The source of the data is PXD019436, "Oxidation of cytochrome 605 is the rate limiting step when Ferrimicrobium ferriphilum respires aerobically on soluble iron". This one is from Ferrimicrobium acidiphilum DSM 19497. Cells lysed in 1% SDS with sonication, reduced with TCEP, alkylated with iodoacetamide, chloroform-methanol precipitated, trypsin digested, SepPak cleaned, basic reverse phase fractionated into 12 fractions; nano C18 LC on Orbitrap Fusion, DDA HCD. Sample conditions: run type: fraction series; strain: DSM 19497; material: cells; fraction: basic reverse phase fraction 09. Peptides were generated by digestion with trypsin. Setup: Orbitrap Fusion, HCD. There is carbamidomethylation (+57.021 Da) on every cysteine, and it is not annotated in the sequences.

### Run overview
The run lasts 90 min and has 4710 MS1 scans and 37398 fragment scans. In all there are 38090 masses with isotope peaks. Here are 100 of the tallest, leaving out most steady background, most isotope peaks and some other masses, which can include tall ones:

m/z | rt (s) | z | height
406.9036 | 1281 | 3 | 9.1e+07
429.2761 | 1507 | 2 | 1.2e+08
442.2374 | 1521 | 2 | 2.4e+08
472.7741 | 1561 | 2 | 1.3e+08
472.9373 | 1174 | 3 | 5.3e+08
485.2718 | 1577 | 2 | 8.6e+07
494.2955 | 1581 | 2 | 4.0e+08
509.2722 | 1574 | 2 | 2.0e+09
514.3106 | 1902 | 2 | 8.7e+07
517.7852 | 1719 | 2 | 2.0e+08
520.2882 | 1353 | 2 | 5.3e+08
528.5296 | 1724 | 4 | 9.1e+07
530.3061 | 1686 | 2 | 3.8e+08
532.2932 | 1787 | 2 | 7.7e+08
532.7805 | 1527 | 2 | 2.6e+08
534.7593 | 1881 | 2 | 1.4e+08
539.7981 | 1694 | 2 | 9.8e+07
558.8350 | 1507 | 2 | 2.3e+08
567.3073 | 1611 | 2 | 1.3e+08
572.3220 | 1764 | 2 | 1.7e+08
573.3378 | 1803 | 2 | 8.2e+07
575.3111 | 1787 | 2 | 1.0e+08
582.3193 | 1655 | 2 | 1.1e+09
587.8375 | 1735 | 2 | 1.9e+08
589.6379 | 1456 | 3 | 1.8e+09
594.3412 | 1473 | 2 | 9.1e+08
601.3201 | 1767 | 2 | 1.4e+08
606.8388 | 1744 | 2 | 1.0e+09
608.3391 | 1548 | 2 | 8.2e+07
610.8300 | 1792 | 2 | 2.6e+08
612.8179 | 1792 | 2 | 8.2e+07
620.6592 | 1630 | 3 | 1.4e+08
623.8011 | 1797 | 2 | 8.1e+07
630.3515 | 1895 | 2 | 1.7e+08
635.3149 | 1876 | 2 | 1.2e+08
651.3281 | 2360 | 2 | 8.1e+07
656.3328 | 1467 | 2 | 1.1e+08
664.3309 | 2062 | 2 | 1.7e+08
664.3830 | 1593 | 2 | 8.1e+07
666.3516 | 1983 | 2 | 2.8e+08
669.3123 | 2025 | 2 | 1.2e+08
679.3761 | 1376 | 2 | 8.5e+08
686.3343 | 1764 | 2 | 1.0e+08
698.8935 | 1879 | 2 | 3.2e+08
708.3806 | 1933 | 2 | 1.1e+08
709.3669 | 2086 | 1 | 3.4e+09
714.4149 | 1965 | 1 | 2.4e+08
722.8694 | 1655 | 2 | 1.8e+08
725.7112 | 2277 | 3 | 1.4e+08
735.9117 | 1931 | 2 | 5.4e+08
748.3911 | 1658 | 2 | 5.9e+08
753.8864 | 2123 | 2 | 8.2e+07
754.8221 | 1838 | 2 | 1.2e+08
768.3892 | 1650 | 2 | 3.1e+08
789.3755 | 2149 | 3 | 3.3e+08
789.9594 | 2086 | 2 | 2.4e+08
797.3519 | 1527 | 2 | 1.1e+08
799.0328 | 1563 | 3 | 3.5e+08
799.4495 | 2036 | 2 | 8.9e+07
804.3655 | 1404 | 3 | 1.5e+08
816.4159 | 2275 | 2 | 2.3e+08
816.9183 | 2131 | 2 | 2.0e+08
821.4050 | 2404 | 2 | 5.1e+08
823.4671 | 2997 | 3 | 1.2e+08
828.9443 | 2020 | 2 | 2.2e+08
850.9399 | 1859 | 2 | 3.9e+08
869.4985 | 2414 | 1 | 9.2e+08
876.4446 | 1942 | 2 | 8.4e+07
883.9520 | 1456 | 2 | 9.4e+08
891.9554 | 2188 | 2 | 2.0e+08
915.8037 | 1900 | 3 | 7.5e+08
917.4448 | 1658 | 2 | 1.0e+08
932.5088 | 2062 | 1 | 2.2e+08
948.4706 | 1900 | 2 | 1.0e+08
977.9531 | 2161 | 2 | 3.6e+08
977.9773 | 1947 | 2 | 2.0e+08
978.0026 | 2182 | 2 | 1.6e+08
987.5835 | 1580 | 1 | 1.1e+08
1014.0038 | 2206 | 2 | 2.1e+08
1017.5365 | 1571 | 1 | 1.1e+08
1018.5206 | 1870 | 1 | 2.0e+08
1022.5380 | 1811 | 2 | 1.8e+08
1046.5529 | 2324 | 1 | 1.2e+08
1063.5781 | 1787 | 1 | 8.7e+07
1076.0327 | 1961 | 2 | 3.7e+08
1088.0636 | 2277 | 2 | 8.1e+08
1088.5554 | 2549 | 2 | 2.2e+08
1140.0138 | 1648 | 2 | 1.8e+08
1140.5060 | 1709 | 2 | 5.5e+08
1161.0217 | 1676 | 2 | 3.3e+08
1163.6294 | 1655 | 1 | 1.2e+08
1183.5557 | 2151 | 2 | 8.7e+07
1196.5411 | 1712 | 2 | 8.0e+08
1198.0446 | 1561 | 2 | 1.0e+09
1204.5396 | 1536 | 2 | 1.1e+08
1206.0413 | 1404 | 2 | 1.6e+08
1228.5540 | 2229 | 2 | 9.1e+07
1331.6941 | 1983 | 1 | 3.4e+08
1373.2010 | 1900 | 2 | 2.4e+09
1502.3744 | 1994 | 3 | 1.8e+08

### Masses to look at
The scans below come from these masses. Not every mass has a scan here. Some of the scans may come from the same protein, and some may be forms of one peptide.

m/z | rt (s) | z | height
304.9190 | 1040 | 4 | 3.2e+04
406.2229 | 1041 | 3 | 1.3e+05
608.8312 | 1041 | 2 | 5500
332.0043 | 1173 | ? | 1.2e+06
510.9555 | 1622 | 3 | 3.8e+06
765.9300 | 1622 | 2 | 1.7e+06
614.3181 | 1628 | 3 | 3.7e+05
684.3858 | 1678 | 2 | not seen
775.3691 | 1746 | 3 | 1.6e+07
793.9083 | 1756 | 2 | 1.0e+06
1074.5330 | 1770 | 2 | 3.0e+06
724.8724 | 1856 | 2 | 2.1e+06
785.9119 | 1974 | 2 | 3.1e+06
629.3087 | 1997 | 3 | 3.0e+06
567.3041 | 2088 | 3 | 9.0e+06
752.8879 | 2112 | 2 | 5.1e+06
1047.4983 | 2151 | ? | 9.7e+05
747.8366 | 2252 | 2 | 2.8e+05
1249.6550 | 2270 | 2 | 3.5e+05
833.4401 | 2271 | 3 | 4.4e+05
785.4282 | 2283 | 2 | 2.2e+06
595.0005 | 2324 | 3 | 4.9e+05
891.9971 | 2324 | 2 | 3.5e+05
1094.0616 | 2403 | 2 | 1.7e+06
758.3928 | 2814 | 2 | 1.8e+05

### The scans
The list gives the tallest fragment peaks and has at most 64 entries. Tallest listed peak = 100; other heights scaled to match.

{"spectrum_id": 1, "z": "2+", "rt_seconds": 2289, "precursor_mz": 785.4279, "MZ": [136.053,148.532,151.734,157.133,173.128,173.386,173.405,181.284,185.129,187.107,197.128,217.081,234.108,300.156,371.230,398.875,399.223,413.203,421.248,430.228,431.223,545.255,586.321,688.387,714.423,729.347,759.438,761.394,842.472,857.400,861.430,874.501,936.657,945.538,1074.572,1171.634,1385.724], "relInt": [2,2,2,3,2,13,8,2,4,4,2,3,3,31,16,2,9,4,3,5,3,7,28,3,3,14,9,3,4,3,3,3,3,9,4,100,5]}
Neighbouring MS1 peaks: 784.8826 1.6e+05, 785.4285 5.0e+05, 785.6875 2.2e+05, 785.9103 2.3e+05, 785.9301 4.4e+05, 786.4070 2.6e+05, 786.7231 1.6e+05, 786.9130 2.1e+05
Fragment ions: 759.44 y7; 945.54 y9 +SV; 1074.57 y10 +Q[+0.9840]; 1171.63 y11 +P; 586.32 y11++; 1385.72 y13 +DV; 185.13 b2 +AL; 300.16 b3 +D; 399.22 b4 +V; 421.25 y8-NH3++; 157.13 a2; 371.23 a4; 187.11 internal SV; 197.13 internal VP; 217.08 internal Q[+0.9840]S; 413.20 internal VPQ[+0.9840]S
Proposed sequence: ALDVPQ[+0.9840]SVATALVER
How sure: confident, 99%
Source protein: Exodeoxyribonuclease 7 large subunit (xseA, A0A0D8FT59)

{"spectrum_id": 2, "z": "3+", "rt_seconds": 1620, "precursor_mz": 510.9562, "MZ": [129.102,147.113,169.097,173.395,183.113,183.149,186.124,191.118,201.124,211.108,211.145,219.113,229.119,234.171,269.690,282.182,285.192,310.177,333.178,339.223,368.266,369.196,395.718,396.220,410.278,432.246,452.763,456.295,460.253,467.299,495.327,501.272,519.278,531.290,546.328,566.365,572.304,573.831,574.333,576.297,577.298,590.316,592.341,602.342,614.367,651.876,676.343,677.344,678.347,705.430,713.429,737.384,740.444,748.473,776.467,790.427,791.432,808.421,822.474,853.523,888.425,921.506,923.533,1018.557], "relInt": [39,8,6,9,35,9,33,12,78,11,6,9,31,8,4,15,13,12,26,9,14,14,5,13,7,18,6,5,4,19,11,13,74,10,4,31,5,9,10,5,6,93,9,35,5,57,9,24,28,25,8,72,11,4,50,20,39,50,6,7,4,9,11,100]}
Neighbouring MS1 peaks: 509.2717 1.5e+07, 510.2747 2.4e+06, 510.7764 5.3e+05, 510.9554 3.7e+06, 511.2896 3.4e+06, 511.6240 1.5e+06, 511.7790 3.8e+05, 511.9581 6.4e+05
Fragment ions: 147.11 y1 +K; 333.18 y3 +GE; 432.25 y4 +V; 519.28 y5 +S; 590.32 y6 +A; 737.38 y7 +F; 369.20 y7++; 808.42 y8 +A; 921.51 y9 +I; 1018.56 y10 +P; 573.83 y11++ +K; 602.34 y12++ +G; 651.88 y13++ +V; 229.12 b2 +EV; 129.10 y1-H2O; 501.27 y5-H2O; 572.30 y6-H2O; 211.11 b2-H2O; 310.18 b3-H2O; 592.34 b6-H2O; 705.43 b7-H2O; 776.47 b8-H2O; 923.53 b9-H2O; 201.12 a2; 183.15 internal PI-CO; 186.12 internal GK; 191.12 internal AF-CO; 211.15 internal PI; 219.11 internal AF; 282.18 internal PIA; 285.19 internal VGK; 410.28 internal KPIA; 574.33 y11++ iso1
Proposed sequence: EVVGKPIAFASVGEK
How sure: confident, 99%
Source protein: Signal recognition particle protein (ffh, A0A0D8FVN2)

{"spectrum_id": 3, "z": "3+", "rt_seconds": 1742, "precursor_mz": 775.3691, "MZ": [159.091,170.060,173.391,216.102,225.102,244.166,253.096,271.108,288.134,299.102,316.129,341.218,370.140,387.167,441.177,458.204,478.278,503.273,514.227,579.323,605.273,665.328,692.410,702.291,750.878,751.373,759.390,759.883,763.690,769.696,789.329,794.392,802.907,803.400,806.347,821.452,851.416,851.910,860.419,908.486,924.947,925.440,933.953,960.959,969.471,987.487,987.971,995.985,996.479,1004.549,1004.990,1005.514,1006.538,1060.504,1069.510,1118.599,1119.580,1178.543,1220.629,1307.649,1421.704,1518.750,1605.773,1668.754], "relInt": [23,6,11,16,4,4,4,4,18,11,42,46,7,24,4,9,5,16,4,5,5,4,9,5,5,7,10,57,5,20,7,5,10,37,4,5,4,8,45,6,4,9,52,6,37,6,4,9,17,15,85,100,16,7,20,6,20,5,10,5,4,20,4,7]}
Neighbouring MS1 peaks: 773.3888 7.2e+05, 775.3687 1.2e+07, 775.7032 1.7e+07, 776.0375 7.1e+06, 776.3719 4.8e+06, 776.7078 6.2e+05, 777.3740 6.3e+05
Fragment ions: 244.17 y2 +PK; 341.22 y3 +P; 478.28 y4 +H; 579.32 y5 +T; 692.41 y6 +L; 821.45 y7 +Q[+0.9840]; 908.49 y8 +S; 503.27 y9++ +P; 1119.58 y10 +N; 1220.63 y11 +T; 1307.65 y12 +S; 1421.70 y13 +N; 1518.75 y14 +P; 759.88 y14++; 1605.77 y15 +S; 803.40 y15++; 860.42 y16++ +N; 933.95 y17++ +F; 969.47 y18++ +A; 1004.99 y19++ +A; 1069.51 y20++ +E; 316.13 b2 +WE; 387.17 b3 +A; 458.20 b4 +A; 605.27 b5 +F; 806.35 b7 +NS; 750.88 y14-H2O++; 751.37 y14-NH3++; 794.39 y15-H2O++; 851.42 y16-H2O++; 851.91 y16-NH3++; 924.95 y17-H2O++; 925.44 y17-NH3++; 960.96 y18-NH3++; 995.99 y19-H2O++; 996.48 y19-NH3++; 1060.50 y20-H2O++; 702.29 b6-NH3; 288.13 a2; 769.70 prec-NH3+++; 514.23 internal PNSTN; 665.33 internal PSQ[+0.9840]LTH; 159.09 imm. W
Proposed sequence: WEAAFNSPNSTNPSQ[+0.9840]LTHPPK
How sure: confident, 98%
Source protein: Uncharacterized protein (FEAC_25860, A0A0D8FRA9)

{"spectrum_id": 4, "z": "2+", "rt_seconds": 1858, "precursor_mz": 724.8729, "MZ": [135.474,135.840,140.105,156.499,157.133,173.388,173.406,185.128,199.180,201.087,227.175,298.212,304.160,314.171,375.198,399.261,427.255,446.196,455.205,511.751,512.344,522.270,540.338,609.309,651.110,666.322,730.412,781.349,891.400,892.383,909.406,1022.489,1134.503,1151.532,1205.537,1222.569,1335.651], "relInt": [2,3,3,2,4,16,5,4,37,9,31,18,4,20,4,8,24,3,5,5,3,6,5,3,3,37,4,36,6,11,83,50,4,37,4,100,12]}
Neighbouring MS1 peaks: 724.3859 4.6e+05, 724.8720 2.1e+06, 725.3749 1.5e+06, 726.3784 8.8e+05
Fragment ions: 304.16 y2 +RE; 375.20 y3 +A; 522.27 y4 +F; 666.32 y6 +GS; 781.35 y7 +D; 909.41 y8 +Q; 455.21 y8++; 1022.49 y9 +I; 511.75 y9++; 1151.53 y10 +E; 1222.57 y11 +A; 1335.65 y12 +L; 227.18 b2 +IL; 298.21 b3 +A; 427.26 b4 +E; 540.34 b5 +I; 891.40 y8-H2O; 892.38 y8-NH3; 1134.50 y10-NH3; 1205.54 y11-NH3; 199.18 a2; 399.26 a4; 512.34 a5; 157.13 internal LA-CO; 185.13 internal LA; 201.09 internal AE; 314.17 internal LAE
Proposed sequence: ILAEIQDGSFARE
How sure: confident, 99%
Source protein: Ketol-acid reductoisomerase (NADP(+)) (ilvC, A0A0D8FW30)

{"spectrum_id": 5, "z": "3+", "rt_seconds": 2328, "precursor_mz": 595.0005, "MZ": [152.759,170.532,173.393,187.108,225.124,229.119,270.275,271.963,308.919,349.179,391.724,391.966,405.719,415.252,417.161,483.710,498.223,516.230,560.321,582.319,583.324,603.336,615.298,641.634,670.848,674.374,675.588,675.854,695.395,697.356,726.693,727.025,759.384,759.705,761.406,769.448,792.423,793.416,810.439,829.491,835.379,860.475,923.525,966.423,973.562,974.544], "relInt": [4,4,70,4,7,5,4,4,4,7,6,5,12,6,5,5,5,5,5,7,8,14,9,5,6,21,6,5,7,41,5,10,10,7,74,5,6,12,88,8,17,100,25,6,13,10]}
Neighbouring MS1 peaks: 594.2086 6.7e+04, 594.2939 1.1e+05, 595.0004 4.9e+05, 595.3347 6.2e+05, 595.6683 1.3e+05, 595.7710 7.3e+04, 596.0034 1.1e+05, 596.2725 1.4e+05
Fragment ions: 603.34 y5; 674.37 y6 +A; 761.41 y7 +S; 860.48 y8 +V; 973.56 y9 +I; 229.12 b2 +DL; 697.36 b6; 349.18 b6++; 810.44 b7 +L; 405.72 b7++; 923.53 b8 +I; 792.42 b7-H2O; 793.42 b7-NH3; 582.32 b11-NH3++; 187.11 internal VS; 417.16 internal SAEE
Proposed sequence: DLKPENLIVSAEEVVK
How sure: probable, 90%
Source protein: non-specific serine/threonine protein kinase (pknB2, A0A0D8FS20)

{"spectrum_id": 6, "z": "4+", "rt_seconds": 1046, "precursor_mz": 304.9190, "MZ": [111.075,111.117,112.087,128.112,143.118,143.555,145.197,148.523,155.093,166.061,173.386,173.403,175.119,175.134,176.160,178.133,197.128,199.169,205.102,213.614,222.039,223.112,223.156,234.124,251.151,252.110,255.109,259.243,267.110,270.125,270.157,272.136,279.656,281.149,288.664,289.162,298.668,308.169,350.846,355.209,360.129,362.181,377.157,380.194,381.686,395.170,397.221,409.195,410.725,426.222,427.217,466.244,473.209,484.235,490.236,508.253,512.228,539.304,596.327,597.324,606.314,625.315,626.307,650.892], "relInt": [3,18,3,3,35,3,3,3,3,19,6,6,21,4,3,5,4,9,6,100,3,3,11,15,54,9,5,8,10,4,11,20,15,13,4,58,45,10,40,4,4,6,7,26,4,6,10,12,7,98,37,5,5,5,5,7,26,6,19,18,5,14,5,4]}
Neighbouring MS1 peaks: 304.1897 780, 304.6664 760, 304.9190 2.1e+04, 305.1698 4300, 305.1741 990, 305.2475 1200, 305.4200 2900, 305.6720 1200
Fragment ions: 175.12 y1 +R; 289.16 y2 +N; 426.22 y3 +H; 213.61 y3++; 539.30 y4 +L; 270.16 y4++; 596.33 y5 +G; 298.67 y5++; 355.21 y6++ +L; 251.15 b2 +LH; 380.19 b3 +E; 508.25 b4 +Q; 272.14 y2-NH3; 409.20 y3-NH3; 205.10 y3-NH3++; 410.73 y7-NH3++; 362.18 b3-H2O; 223.16 a2; 252.11 internal HN; 267.11 internal HE; 377.16 internal HEQ-H2O; 395.17 internal HEQ; 112.09 imm. R-NH3
Proposed sequence: LHEQLGLHNR
How sure: confident, 99%
Source protein: Uncharacterized protein (FEAC_25860, A0A0D8FRA9)

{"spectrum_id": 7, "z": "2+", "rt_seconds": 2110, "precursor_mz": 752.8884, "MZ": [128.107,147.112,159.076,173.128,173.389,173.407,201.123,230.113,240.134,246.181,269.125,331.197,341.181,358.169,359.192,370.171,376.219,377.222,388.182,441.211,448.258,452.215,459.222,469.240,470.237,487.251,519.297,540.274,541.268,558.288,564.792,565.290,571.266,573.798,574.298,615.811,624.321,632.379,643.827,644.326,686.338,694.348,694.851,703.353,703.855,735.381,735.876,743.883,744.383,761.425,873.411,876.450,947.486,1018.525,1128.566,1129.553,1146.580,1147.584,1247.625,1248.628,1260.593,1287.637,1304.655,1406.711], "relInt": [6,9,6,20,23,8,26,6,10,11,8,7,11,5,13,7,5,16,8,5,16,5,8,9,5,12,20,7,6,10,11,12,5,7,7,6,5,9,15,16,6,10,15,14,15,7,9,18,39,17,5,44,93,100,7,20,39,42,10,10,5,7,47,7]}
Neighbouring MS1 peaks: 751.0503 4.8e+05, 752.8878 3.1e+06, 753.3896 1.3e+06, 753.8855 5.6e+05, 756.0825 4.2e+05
Fragment ions: 147.11 y1 +K; 246.18 y2 +V; 377.22 y3 +M; 448.26 y4 +A; 519.30 y5 +A; 632.38 y6 +L; 761.43 y7 +E; 876.45 y8 +D; 947.49 y9 +A; 1018.53 y10 +A; 1146.58 y11 +Q; 573.80 y11++; 1247.63 y12 +T; 624.32 y12++; 1304.66 y13 +G; 703.35 y14++ +T; 201.12 b2 +VT; 359.19 b4 +GT; 487.25 b5 +Q; 558.29 b6 +A; 1128.57 b12; 1129.55 y11-NH3; 564.79 y11-H2O++; 565.29 y11-NH3++; 615.81 y12-NH3++; 1287.64 y13-NH3; 643.83 y13-H2O++; 644.33 y13-NH3++; 694.35 y14-H2O++; 240.13 b3-H2O; 341.18 b4-H2O; 469.24 b5-H2O; 540.27 b6-H2O; 541.27 b6-NH3; 173.13 a2; 331.20 a4; 743.88 prec-H2O++; 744.38 prec-NH3++; 159.08 internal TG; 230.11 internal TQ; 388.18 internal TGTQ; 574.30 y11++ iso1; 694.85 y14-H2O++ iso1; 703.86 y14++ iso1; 1147.58 y11 iso1; 1248.63 y12 iso1
Proposed sequence: VTGTQAADELAAMVK
How sure: confident, 99%
Source protein: Exodeoxyribonuclease 7 large subunit (xseA, A0A0D8FT59)

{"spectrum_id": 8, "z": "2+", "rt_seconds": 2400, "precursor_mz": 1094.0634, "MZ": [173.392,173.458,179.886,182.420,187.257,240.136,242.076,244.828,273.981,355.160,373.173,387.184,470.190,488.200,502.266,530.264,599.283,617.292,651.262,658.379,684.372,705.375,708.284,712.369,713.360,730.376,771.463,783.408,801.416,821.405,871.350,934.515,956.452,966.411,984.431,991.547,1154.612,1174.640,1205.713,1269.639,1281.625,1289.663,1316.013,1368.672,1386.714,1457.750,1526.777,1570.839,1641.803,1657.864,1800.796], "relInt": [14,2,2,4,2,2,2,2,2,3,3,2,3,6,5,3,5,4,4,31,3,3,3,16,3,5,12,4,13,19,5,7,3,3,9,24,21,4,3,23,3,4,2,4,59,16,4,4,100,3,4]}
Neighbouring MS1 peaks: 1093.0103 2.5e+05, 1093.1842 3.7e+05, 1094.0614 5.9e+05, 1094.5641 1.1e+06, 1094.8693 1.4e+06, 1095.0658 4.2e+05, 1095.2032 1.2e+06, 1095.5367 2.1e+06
Fragment ions: none
Proposed sequence: unidentified

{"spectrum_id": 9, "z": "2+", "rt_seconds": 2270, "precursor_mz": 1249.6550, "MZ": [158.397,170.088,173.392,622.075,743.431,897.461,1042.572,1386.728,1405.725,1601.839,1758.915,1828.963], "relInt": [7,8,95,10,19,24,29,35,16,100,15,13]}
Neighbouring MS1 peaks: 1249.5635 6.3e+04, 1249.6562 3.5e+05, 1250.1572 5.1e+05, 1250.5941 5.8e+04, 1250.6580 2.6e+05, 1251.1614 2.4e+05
Fragment ions: 743.43 y7; 1042.57 y10 +PTT; 1405.73 y13 +FSE; 1601.84 y15 +PV; 1828.96 y18 +AGV; 897.46 b9
Proposed sequence: EILGEQAGVPVFSEPTTPVEVATK
How sure: possible, 60%
Source protein: Signal recognition particle protein (ffh, A0A0D8FVN2), if the peptide is right

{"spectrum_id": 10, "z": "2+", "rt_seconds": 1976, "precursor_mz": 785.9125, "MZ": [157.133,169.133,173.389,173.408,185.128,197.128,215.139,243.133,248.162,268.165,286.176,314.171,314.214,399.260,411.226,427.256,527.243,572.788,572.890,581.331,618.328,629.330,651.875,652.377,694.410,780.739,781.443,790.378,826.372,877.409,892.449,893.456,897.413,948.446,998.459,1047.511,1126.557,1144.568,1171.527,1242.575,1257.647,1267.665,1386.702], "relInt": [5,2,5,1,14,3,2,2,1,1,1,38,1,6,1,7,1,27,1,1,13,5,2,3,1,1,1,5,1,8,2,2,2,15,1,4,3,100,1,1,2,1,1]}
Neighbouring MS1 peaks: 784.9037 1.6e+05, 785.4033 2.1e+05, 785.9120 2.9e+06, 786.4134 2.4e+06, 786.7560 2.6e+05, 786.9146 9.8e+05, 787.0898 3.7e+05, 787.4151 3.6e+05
Fragment ions: 248.16 y2 +TK; 618.33 y6; 790.38 y8 +GD; 877.41 y9 +S; 948.45 y10 +A; 1047.51 y11 +V; 1144.57 y12 +P; 572.79 y12++; 1257.65 y13 +I; 629.33 y13++; 1386.70 y14 +E; 185.13 b2 +AL; 314.17 b3 +E; 427.26 b4 +I; 694.41 b7 +PVA; 781.44 b8 +S; 1126.56 y12-H2O; 157.13 a2; 286.18 a3; 399.26 a4; 169.13 internal PV-CO; 197.13 internal PV; 215.14 internal LE-CO; 243.13 internal LE; 268.17 internal PVA; 527.24 internal PVASGD
Proposed sequence: ALEIPVASGDPMAATK
How sure: confident, 99%
Source protein: Ycf48-like protein (hcf1364, A0A0D8FQT2)

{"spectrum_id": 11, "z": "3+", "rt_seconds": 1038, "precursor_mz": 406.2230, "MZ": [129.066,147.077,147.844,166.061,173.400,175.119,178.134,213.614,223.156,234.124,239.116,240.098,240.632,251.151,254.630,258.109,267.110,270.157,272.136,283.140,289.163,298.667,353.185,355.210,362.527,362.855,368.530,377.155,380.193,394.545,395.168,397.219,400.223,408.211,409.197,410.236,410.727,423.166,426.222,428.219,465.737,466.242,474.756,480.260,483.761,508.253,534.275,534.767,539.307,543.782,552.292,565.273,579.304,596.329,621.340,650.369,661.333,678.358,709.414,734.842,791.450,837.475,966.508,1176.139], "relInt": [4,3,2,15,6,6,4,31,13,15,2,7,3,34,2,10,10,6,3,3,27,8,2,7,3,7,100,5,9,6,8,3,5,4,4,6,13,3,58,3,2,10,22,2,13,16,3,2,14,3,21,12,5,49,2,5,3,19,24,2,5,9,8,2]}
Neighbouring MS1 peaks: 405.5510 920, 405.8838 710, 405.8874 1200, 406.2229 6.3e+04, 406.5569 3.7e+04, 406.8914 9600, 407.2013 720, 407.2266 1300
Same neutral mass as scan 6, at another charge and at about the same time. Shared peaks include scan 6's y2, y3, y3++, y4, y4++, y5, y5++ and y6++.
Fragment ions: 175.12 y1 +R; 289.16 y2 +N; 426.22 y3 +H; 213.61 y3++; 539.31 y4 +L; 270.16 y4++; 596.33 y5 +G; 298.67 y5++; 709.41 y6 +L; 355.21 y6++; 837.48 y7 +Q; 966.51 y8 +E; 483.76 y8++; 552.29 y9++ +H; 368.53 y9+++; 251.15 b2 +LH; 380.19 b3 +E; 508.25 b4 +Q; 254.63 b4++; 621.34 b5 +L; 678.36 b6 +G; 791.45 b7 +L; 272.14 y2-NH3; 408.21 y3-H2O; 409.20 y3-NH3; 579.30 y5-NH3; 410.73 y7-NH3++; 474.76 y8-H2O++; 543.78 y9-NH3++; 661.33 b6-NH3; 223.16 a2; 480.26 a4; 650.37 a6; 400.22 prec-H2O+++; 239.12 internal HE-CO; 240.10 internal EQ-H2O; 258.11 internal EQ; 267.11 internal HE; 395.17 internal HEQ
Proposed sequence: LHEQLGLHNR
How sure: confident, 99%
Source protein: Uncharacterized protein (FEAC_25860, A0A0D8FRA9)

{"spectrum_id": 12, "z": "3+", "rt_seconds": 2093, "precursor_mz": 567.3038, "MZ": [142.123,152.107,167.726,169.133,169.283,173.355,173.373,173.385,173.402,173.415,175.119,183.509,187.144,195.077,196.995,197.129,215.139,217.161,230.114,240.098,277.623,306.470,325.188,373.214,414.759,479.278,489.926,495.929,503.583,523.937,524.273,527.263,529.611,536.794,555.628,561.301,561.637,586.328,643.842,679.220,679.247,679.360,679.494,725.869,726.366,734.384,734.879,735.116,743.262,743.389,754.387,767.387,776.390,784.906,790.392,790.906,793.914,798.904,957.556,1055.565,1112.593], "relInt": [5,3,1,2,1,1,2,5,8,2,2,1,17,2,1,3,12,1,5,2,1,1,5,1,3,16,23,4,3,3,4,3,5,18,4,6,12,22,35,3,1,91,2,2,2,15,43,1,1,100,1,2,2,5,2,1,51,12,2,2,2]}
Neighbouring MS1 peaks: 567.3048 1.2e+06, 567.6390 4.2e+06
Fragment ions: 175.12 y1 +R; 414.76 y7++; 957.56 y8 +E; 479.28 y8++; 536.79 y9++ +D; 586.33 y10++ +V; 643.84 y11++ +D; 679.36 y12++ +A; 743.39 y13++ +Q; 495.93 y13+++; 793.91 y14++ +T; 529.61 y14+++; 215.14 b2 +LT; 734.38 y13-H2O++; 734.88 y13-NH3++; 784.91 y14-H2O++; 197.13 b2-H2O; 325.19 b3-H2O; 187.14 a2; 561.30 prec-H2O+++; 230.11 internal TQ
Proposed sequence: LTQADVDEALAEIRR
How sure: confident, 99%
Source protein: Signal recognition particle protein (ffh, A0A0D8FVN2)

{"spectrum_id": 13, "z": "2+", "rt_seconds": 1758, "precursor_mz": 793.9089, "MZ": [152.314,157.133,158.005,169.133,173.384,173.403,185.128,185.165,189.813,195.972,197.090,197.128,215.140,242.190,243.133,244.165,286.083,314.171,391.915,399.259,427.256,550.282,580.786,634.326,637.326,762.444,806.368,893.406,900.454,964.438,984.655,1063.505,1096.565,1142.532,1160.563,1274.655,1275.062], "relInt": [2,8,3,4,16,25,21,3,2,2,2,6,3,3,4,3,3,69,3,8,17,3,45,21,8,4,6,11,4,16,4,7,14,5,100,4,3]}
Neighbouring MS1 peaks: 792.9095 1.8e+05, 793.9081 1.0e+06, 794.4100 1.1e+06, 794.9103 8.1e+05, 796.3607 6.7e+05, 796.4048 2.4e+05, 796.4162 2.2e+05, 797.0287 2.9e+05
Against scan 10, the neutral mass is about 15.99 Da heavier. The peaks in common include that scan's b2, b3 and b4. Shifted by that mass: scan 10's y6 to 634.33, y8 to 806.37, y9 to 893.41, y10 to 964.44, y11 to 1063.51.
Fragment ions: 634.33 y6; 806.37 y8 +GD; 893.41 y9 +S; 964.44 y10 +A; 1063.51 y11 +V; 1160.56 y12 +P; 580.79 y12++; 637.33 y13++ +I; 185.13 b2 +AL; 314.17 b3 +E; 427.26 b4 +I; 1096.57 y12-CH4SO; 157.13 a2; 399.26 a4; 169.13 internal PV-CO; 197.13 internal PV; 215.14 internal LE-CO; 243.13 internal LE
Proposed sequence: ALEIPVASGDPM[+15.9949]AATK
How sure: confident, 99%
Source protein: Ycf48-like protein (hcf1364, A0A0D8FQT2)

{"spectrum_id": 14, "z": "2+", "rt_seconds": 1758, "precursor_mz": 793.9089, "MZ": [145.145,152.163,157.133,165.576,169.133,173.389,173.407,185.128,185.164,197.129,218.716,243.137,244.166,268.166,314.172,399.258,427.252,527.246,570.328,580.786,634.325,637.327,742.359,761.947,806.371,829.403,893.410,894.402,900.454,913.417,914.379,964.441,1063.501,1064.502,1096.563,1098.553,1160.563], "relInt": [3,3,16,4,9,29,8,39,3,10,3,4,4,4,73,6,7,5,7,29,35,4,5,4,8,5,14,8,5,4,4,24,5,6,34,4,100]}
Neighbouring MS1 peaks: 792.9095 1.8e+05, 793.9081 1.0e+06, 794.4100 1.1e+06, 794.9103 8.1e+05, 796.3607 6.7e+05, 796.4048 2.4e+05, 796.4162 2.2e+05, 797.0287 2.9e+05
The same precursor as scan 13 and at about the same time. Shared peaks include scan 13's y6, y8, y9, y10, y11, y12, y12++ and y13++.
Fragment ions: 634.33 y6; 806.37 y8 +GD; 893.41 y9 +S; 964.44 y10 +A; 1063.50 y11 +V; 1160.56 y12 +P; 580.79 y12++; 637.33 y13++ +I; 185.13 b2 +AL; 314.17 b3 +E; 427.25 b4 +I; 570.33 y6-CH4SO; 829.40 y9-CH4SO; 1096.56 y12-CH4SO; 157.13 a2; 399.26 a4; 169.13 internal PV-CO; 197.13 internal PV; 268.17 internal PVA; 527.25 internal PVASGD; 1064.50 y11 iso1
Proposed sequence: ALEIPVASGDPM[+15.9949]AATK
How sure: confident, 99%
Source protein: Ycf48-like protein (hcf1364, A0A0D8FQT2)

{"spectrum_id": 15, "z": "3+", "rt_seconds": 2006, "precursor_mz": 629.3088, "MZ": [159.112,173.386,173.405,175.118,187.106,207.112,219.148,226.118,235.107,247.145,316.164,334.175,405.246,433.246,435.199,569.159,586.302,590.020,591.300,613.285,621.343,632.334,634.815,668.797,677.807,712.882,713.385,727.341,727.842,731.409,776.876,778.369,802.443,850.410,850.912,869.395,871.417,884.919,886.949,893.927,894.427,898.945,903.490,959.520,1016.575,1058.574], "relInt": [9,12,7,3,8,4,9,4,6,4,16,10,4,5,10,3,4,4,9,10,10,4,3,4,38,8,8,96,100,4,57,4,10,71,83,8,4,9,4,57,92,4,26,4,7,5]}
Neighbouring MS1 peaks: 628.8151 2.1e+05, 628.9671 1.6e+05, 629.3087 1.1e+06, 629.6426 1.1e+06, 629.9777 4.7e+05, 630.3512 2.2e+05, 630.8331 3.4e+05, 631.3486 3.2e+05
Fragment ions: 175.12 y1 +R; 591.30 y4 +EMR; 869.40 y6 +YD; 435.20 y6++; 613.29 y9++ +QLD; 677.81 y10++ +E; 727.34 y11++ +V; 776.88 y12++ +V; 850.41 y13++ +F; 893.93 y14++ +S; 187.11 b2 +VS; 334.18 b3 +F; 433.25 b4 +V; 668.80 y10-H2O++; 884.92 y14-H2O++; 316.16 b3-H2O; 159.11 a2; 405.25 a4; 207.11 internal SF-CO; 219.15 internal FV-CO; 235.11 internal SF; 247.15 internal FV; 727.84 y11++ iso1; 850.91 y13++ iso1; 894.43 y14++ iso1
Proposed sequence: VSFVVEQLDYDEMRR
How sure: confident, 99%
Source protein: Exodeoxyribonuclease 7 large subunit (xseA, A0A0D8FT59)

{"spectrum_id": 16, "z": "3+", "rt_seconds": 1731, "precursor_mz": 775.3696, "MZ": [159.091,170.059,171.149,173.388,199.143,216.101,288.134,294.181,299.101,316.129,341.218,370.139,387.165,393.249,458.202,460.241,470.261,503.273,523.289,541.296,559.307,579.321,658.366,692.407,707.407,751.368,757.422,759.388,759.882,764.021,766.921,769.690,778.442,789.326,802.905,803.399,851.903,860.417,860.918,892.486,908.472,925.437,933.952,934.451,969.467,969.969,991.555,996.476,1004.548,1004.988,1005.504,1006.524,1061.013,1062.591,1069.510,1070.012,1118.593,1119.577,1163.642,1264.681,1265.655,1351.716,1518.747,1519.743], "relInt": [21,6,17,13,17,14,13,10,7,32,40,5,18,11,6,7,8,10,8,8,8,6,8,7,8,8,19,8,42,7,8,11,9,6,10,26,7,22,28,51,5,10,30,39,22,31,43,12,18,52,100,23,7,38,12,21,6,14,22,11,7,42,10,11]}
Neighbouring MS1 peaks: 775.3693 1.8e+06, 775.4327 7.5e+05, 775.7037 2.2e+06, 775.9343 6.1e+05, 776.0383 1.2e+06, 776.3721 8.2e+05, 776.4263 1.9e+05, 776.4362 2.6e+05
Fragment ions: 341.22 y3 +PPK; 579.32 y5 +TH; 692.41 y6 +L; 1004.55 y9 +PSQ; 1119.58 y10 +N[+0.9840]; 1518.75 y14; 759.88 y14++; 803.40 y15++ +S; 860.42 y16++ +N; 933.95 y17++ +F; 969.47 y18++ +A; 1004.99 y19++ +A; 1069.51 y20++ +E; 316.13 b2 +WE; 387.17 b3 +A; 458.20 b4 +A; 751.37 y14-NH3++; 851.90 y16-NH3++; 925.44 y17-NH3++; 996.48 y19-NH3++; 789.33 b7-NH3; 288.13 a2; 769.69 prec-NH3+++; 159.09 imm. W; 860.92 y16++ iso1; 934.45 y17++ iso1; 969.97 y18++ iso1; 1070.01 y20++ iso1; 1519.74 y14 iso1
Proposed sequence: WEAAFNSPNSTN[+0.9840]PSQLTHPPK
How sure: possible, 40%
Next best: WEAAFNSPN[+0.9840]STNPSQLTHPPK (unlikely, 30%); WEAAFNSPNSTNPSQ[+0.9840]LTHPPK (unlikely, 20%)
The doubt is over which residue is modified.
Source protein: Uncharacterized protein (FEAC_25860, A0A0D8FRA9)

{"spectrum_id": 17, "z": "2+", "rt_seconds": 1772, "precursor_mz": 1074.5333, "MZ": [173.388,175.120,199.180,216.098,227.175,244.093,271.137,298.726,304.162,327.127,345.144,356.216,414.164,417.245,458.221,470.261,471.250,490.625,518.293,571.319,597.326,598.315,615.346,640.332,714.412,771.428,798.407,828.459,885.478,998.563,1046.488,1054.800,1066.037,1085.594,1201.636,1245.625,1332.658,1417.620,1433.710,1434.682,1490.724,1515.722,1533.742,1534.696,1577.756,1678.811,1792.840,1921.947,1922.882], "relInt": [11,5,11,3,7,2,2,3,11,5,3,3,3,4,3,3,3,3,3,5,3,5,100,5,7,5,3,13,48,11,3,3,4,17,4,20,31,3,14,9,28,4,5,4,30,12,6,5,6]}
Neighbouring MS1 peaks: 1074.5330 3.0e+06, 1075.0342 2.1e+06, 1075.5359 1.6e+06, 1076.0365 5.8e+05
Fragment ions: 175.12 y1 +R; 304.16 y2 +E; 417.25 y3 +I; 518.29 y4 +T; 615.35 y5 +P; 714.41 y6 +V; 828.46 y8 +GG; 885.48 y9 +G; 998.56 y10 +L; 1085.59 y11 +S; 1245.63 y12 +C; 1332.66 y13 +S; 1433.71 y14 +T; 1490.72 y15 +G; 1577.76 y16 +S; 1678.81 y17 +T; 1792.84 y18 +N; 227.18 b2 +II; 356.22 b3 +E; 470.26 b4 +N; 598.32 y5-NH3; 640.33 b6-H2O; 1417.62 b15-NH3; 1515.72 b16-H2O; 199.18 a2; 216.10 internal NT; 244.09 internal EN; 271.14 internal GGGV; 458.22 internal IENT
Proposed sequence: IIENTSGTSCSLGGGVPTIER
How sure: confident, 99%
Source protein: Uncharacterized protein (FEAC_22520, A0A0D8FUM6)

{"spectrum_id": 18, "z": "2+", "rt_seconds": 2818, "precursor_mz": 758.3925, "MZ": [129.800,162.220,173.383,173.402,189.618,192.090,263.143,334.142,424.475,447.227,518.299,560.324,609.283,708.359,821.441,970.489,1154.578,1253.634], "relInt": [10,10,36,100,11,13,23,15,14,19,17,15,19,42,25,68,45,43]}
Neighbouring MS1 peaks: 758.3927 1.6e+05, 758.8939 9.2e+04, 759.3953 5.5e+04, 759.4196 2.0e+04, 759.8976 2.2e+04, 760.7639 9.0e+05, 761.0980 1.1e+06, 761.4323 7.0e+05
Fragment ions: 263.14 y2 +IM; 970.49 y9; 334.14 b3 +FGE; 447.23 b4 +I; 1154.58 b11; 1253.63 b12 +V
Proposed sequence: FGEIVPPEDVAVIM
How sure: probable, 90%
Source protein: Ketol-acid reductoisomerase (NADP(+)) (ilvC, A0A0D8FW30)

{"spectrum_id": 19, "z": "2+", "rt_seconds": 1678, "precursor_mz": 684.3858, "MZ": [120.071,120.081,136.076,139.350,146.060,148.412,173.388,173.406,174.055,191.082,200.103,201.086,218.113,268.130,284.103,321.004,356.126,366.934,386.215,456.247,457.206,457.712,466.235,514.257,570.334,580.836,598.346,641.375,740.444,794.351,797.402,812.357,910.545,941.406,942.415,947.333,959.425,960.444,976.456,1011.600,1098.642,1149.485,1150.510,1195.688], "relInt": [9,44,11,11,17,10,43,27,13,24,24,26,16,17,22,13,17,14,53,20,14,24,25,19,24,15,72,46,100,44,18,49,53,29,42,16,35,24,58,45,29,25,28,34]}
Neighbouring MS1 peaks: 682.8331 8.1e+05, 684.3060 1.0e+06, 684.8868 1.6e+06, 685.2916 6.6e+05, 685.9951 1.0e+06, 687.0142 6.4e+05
Fragment ions: 386.22 y3 +PNR; 570.33 y5 +AI; 641.38 y6 +A; 740.44 y7 +V; 910.55 y9 +GI; 1011.60 y10 +T; 1098.64 y11 +S; 1195.69 y12 +P; 598.35 y12++; 456.25 internal PSTGI
Proposed sequence: ATPSTGIVAAIPNR
How sure: confident, 99%
Source protein: Ycf48-like protein (hcf1364, A0A0D8FQT2)

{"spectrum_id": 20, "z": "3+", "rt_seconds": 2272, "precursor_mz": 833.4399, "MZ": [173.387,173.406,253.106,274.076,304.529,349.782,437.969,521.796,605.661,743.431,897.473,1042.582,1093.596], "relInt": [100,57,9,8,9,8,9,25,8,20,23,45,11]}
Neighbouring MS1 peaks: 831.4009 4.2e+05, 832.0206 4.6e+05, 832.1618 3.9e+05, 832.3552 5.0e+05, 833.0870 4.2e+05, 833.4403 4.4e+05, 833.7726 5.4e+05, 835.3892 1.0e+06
Fragment ions: 743.43 y7; 1042.58 y10 +PTT; 521.80 y10++; 897.47 b9; 1093.60 b11 +PV
Proposed sequence: EILGEQAGVPVFSEPTTPVEVATK
How sure: possible, 60%
Source protein: Signal recognition particle protein (ffh, A0A0D8FVN2), if the peptide is right

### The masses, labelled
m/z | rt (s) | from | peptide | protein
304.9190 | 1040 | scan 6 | LHEQLGLHNR | Uncharacterized protein (A0A0D8FRA9)
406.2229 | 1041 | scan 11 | LHEQLGLHNR | Uncharacterized protein (A0A0D8FRA9)
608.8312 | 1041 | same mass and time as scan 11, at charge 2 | LHEQLGLHNR | Uncharacterized protein (A0A0D8FRA9)
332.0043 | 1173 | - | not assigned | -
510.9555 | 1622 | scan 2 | EVVGKPIAFASVGEK | ffh
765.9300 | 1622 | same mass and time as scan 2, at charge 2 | EVVGKPIAFASVGEK | ffh
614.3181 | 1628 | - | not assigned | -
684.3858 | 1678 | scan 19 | ATPSTGIVAAIPNR | Ycf48-like protein (A0A0D8FQT2)
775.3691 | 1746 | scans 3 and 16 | WEAAFNSPNSTNPSQ[+0.9840]LTHPPK | Uncharacterized protein (A0A0D8FRA9)
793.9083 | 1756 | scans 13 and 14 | ALEIPVASGDPM[+15.9949]AATK | Ycf48-like protein (A0A0D8FQT2)
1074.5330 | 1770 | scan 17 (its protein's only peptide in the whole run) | IIENTSGTSCSLGGGVPTIER | Uncharacterized protein (A0A0D8FUM6) (rests on one peptide)
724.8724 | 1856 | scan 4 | ILAEIQDGSFARE | ilvC
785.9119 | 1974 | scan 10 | ALEIPVASGDPMAATK | Ycf48-like protein (A0A0D8FQT2)
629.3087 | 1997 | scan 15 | VSFVVEQLDYDEMRR | xseA
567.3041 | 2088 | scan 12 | LTQADVDEALAEIRR | ffh
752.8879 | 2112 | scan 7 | VTGTQAADELAAMVK | xseA
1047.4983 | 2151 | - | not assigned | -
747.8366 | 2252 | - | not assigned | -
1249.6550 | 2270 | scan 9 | EILGEQAGVPVFSEPTTPVEVATK (uncertain) | ffh, if the peptide is right
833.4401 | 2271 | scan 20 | EILGEQAGVPVFSEPTTPVEVATK (uncertain) | ffh, if the peptide is right
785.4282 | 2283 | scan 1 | ALDVPQ[+0.9840]SVATALVER | xseA
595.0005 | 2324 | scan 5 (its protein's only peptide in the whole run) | DLKPENLIVSAEEVVK | pknB2 (rests on one peptide)
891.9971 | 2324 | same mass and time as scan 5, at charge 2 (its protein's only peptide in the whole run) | DLKPENLIVSAEEVVK | pknB2 (rests on one peptide)
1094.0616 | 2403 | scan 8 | not assigned | -
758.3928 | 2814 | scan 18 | FGEIVPPEDVAVIM | ilvC

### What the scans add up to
- Scans 1, 7 and 15: 3 peptides of Exodeoxyribonuclease 7 large subunit (xseA, A0A0D8FT59). These scans cover residues 106-120, 188-202 and 263-277 of its 457 residues.
- Scans 2 and 12: 2 peptides of Signal recognition particle protein (ffh, A0A0D8FVN2). These scans cover residues 22-36 and 261-275 of its 444 residues. Scans 9 and 20 may belong here too.
- Scans 3, 6, 11 and 16: 2 peptides of Uncharacterized protein (FEAC_25860, A0A0D8FRA9). These scans cover residues 221-241 and 258-267 of its 271 residues.
- Scans 4 and 18: 2 peptides of Ketol-acid reductoisomerase (NADP(+)) (ilvC, A0A0D8FW30). These scans cover residues 114-127 and 278-290 of its 340 residues.
- Scans 10, 13, 14 and 19: 2 peptides of Ycf48-like protein (hcf1364, A0A0D8FQT2). These scans cover residues 385-400 and 450-463 of its 625 residues.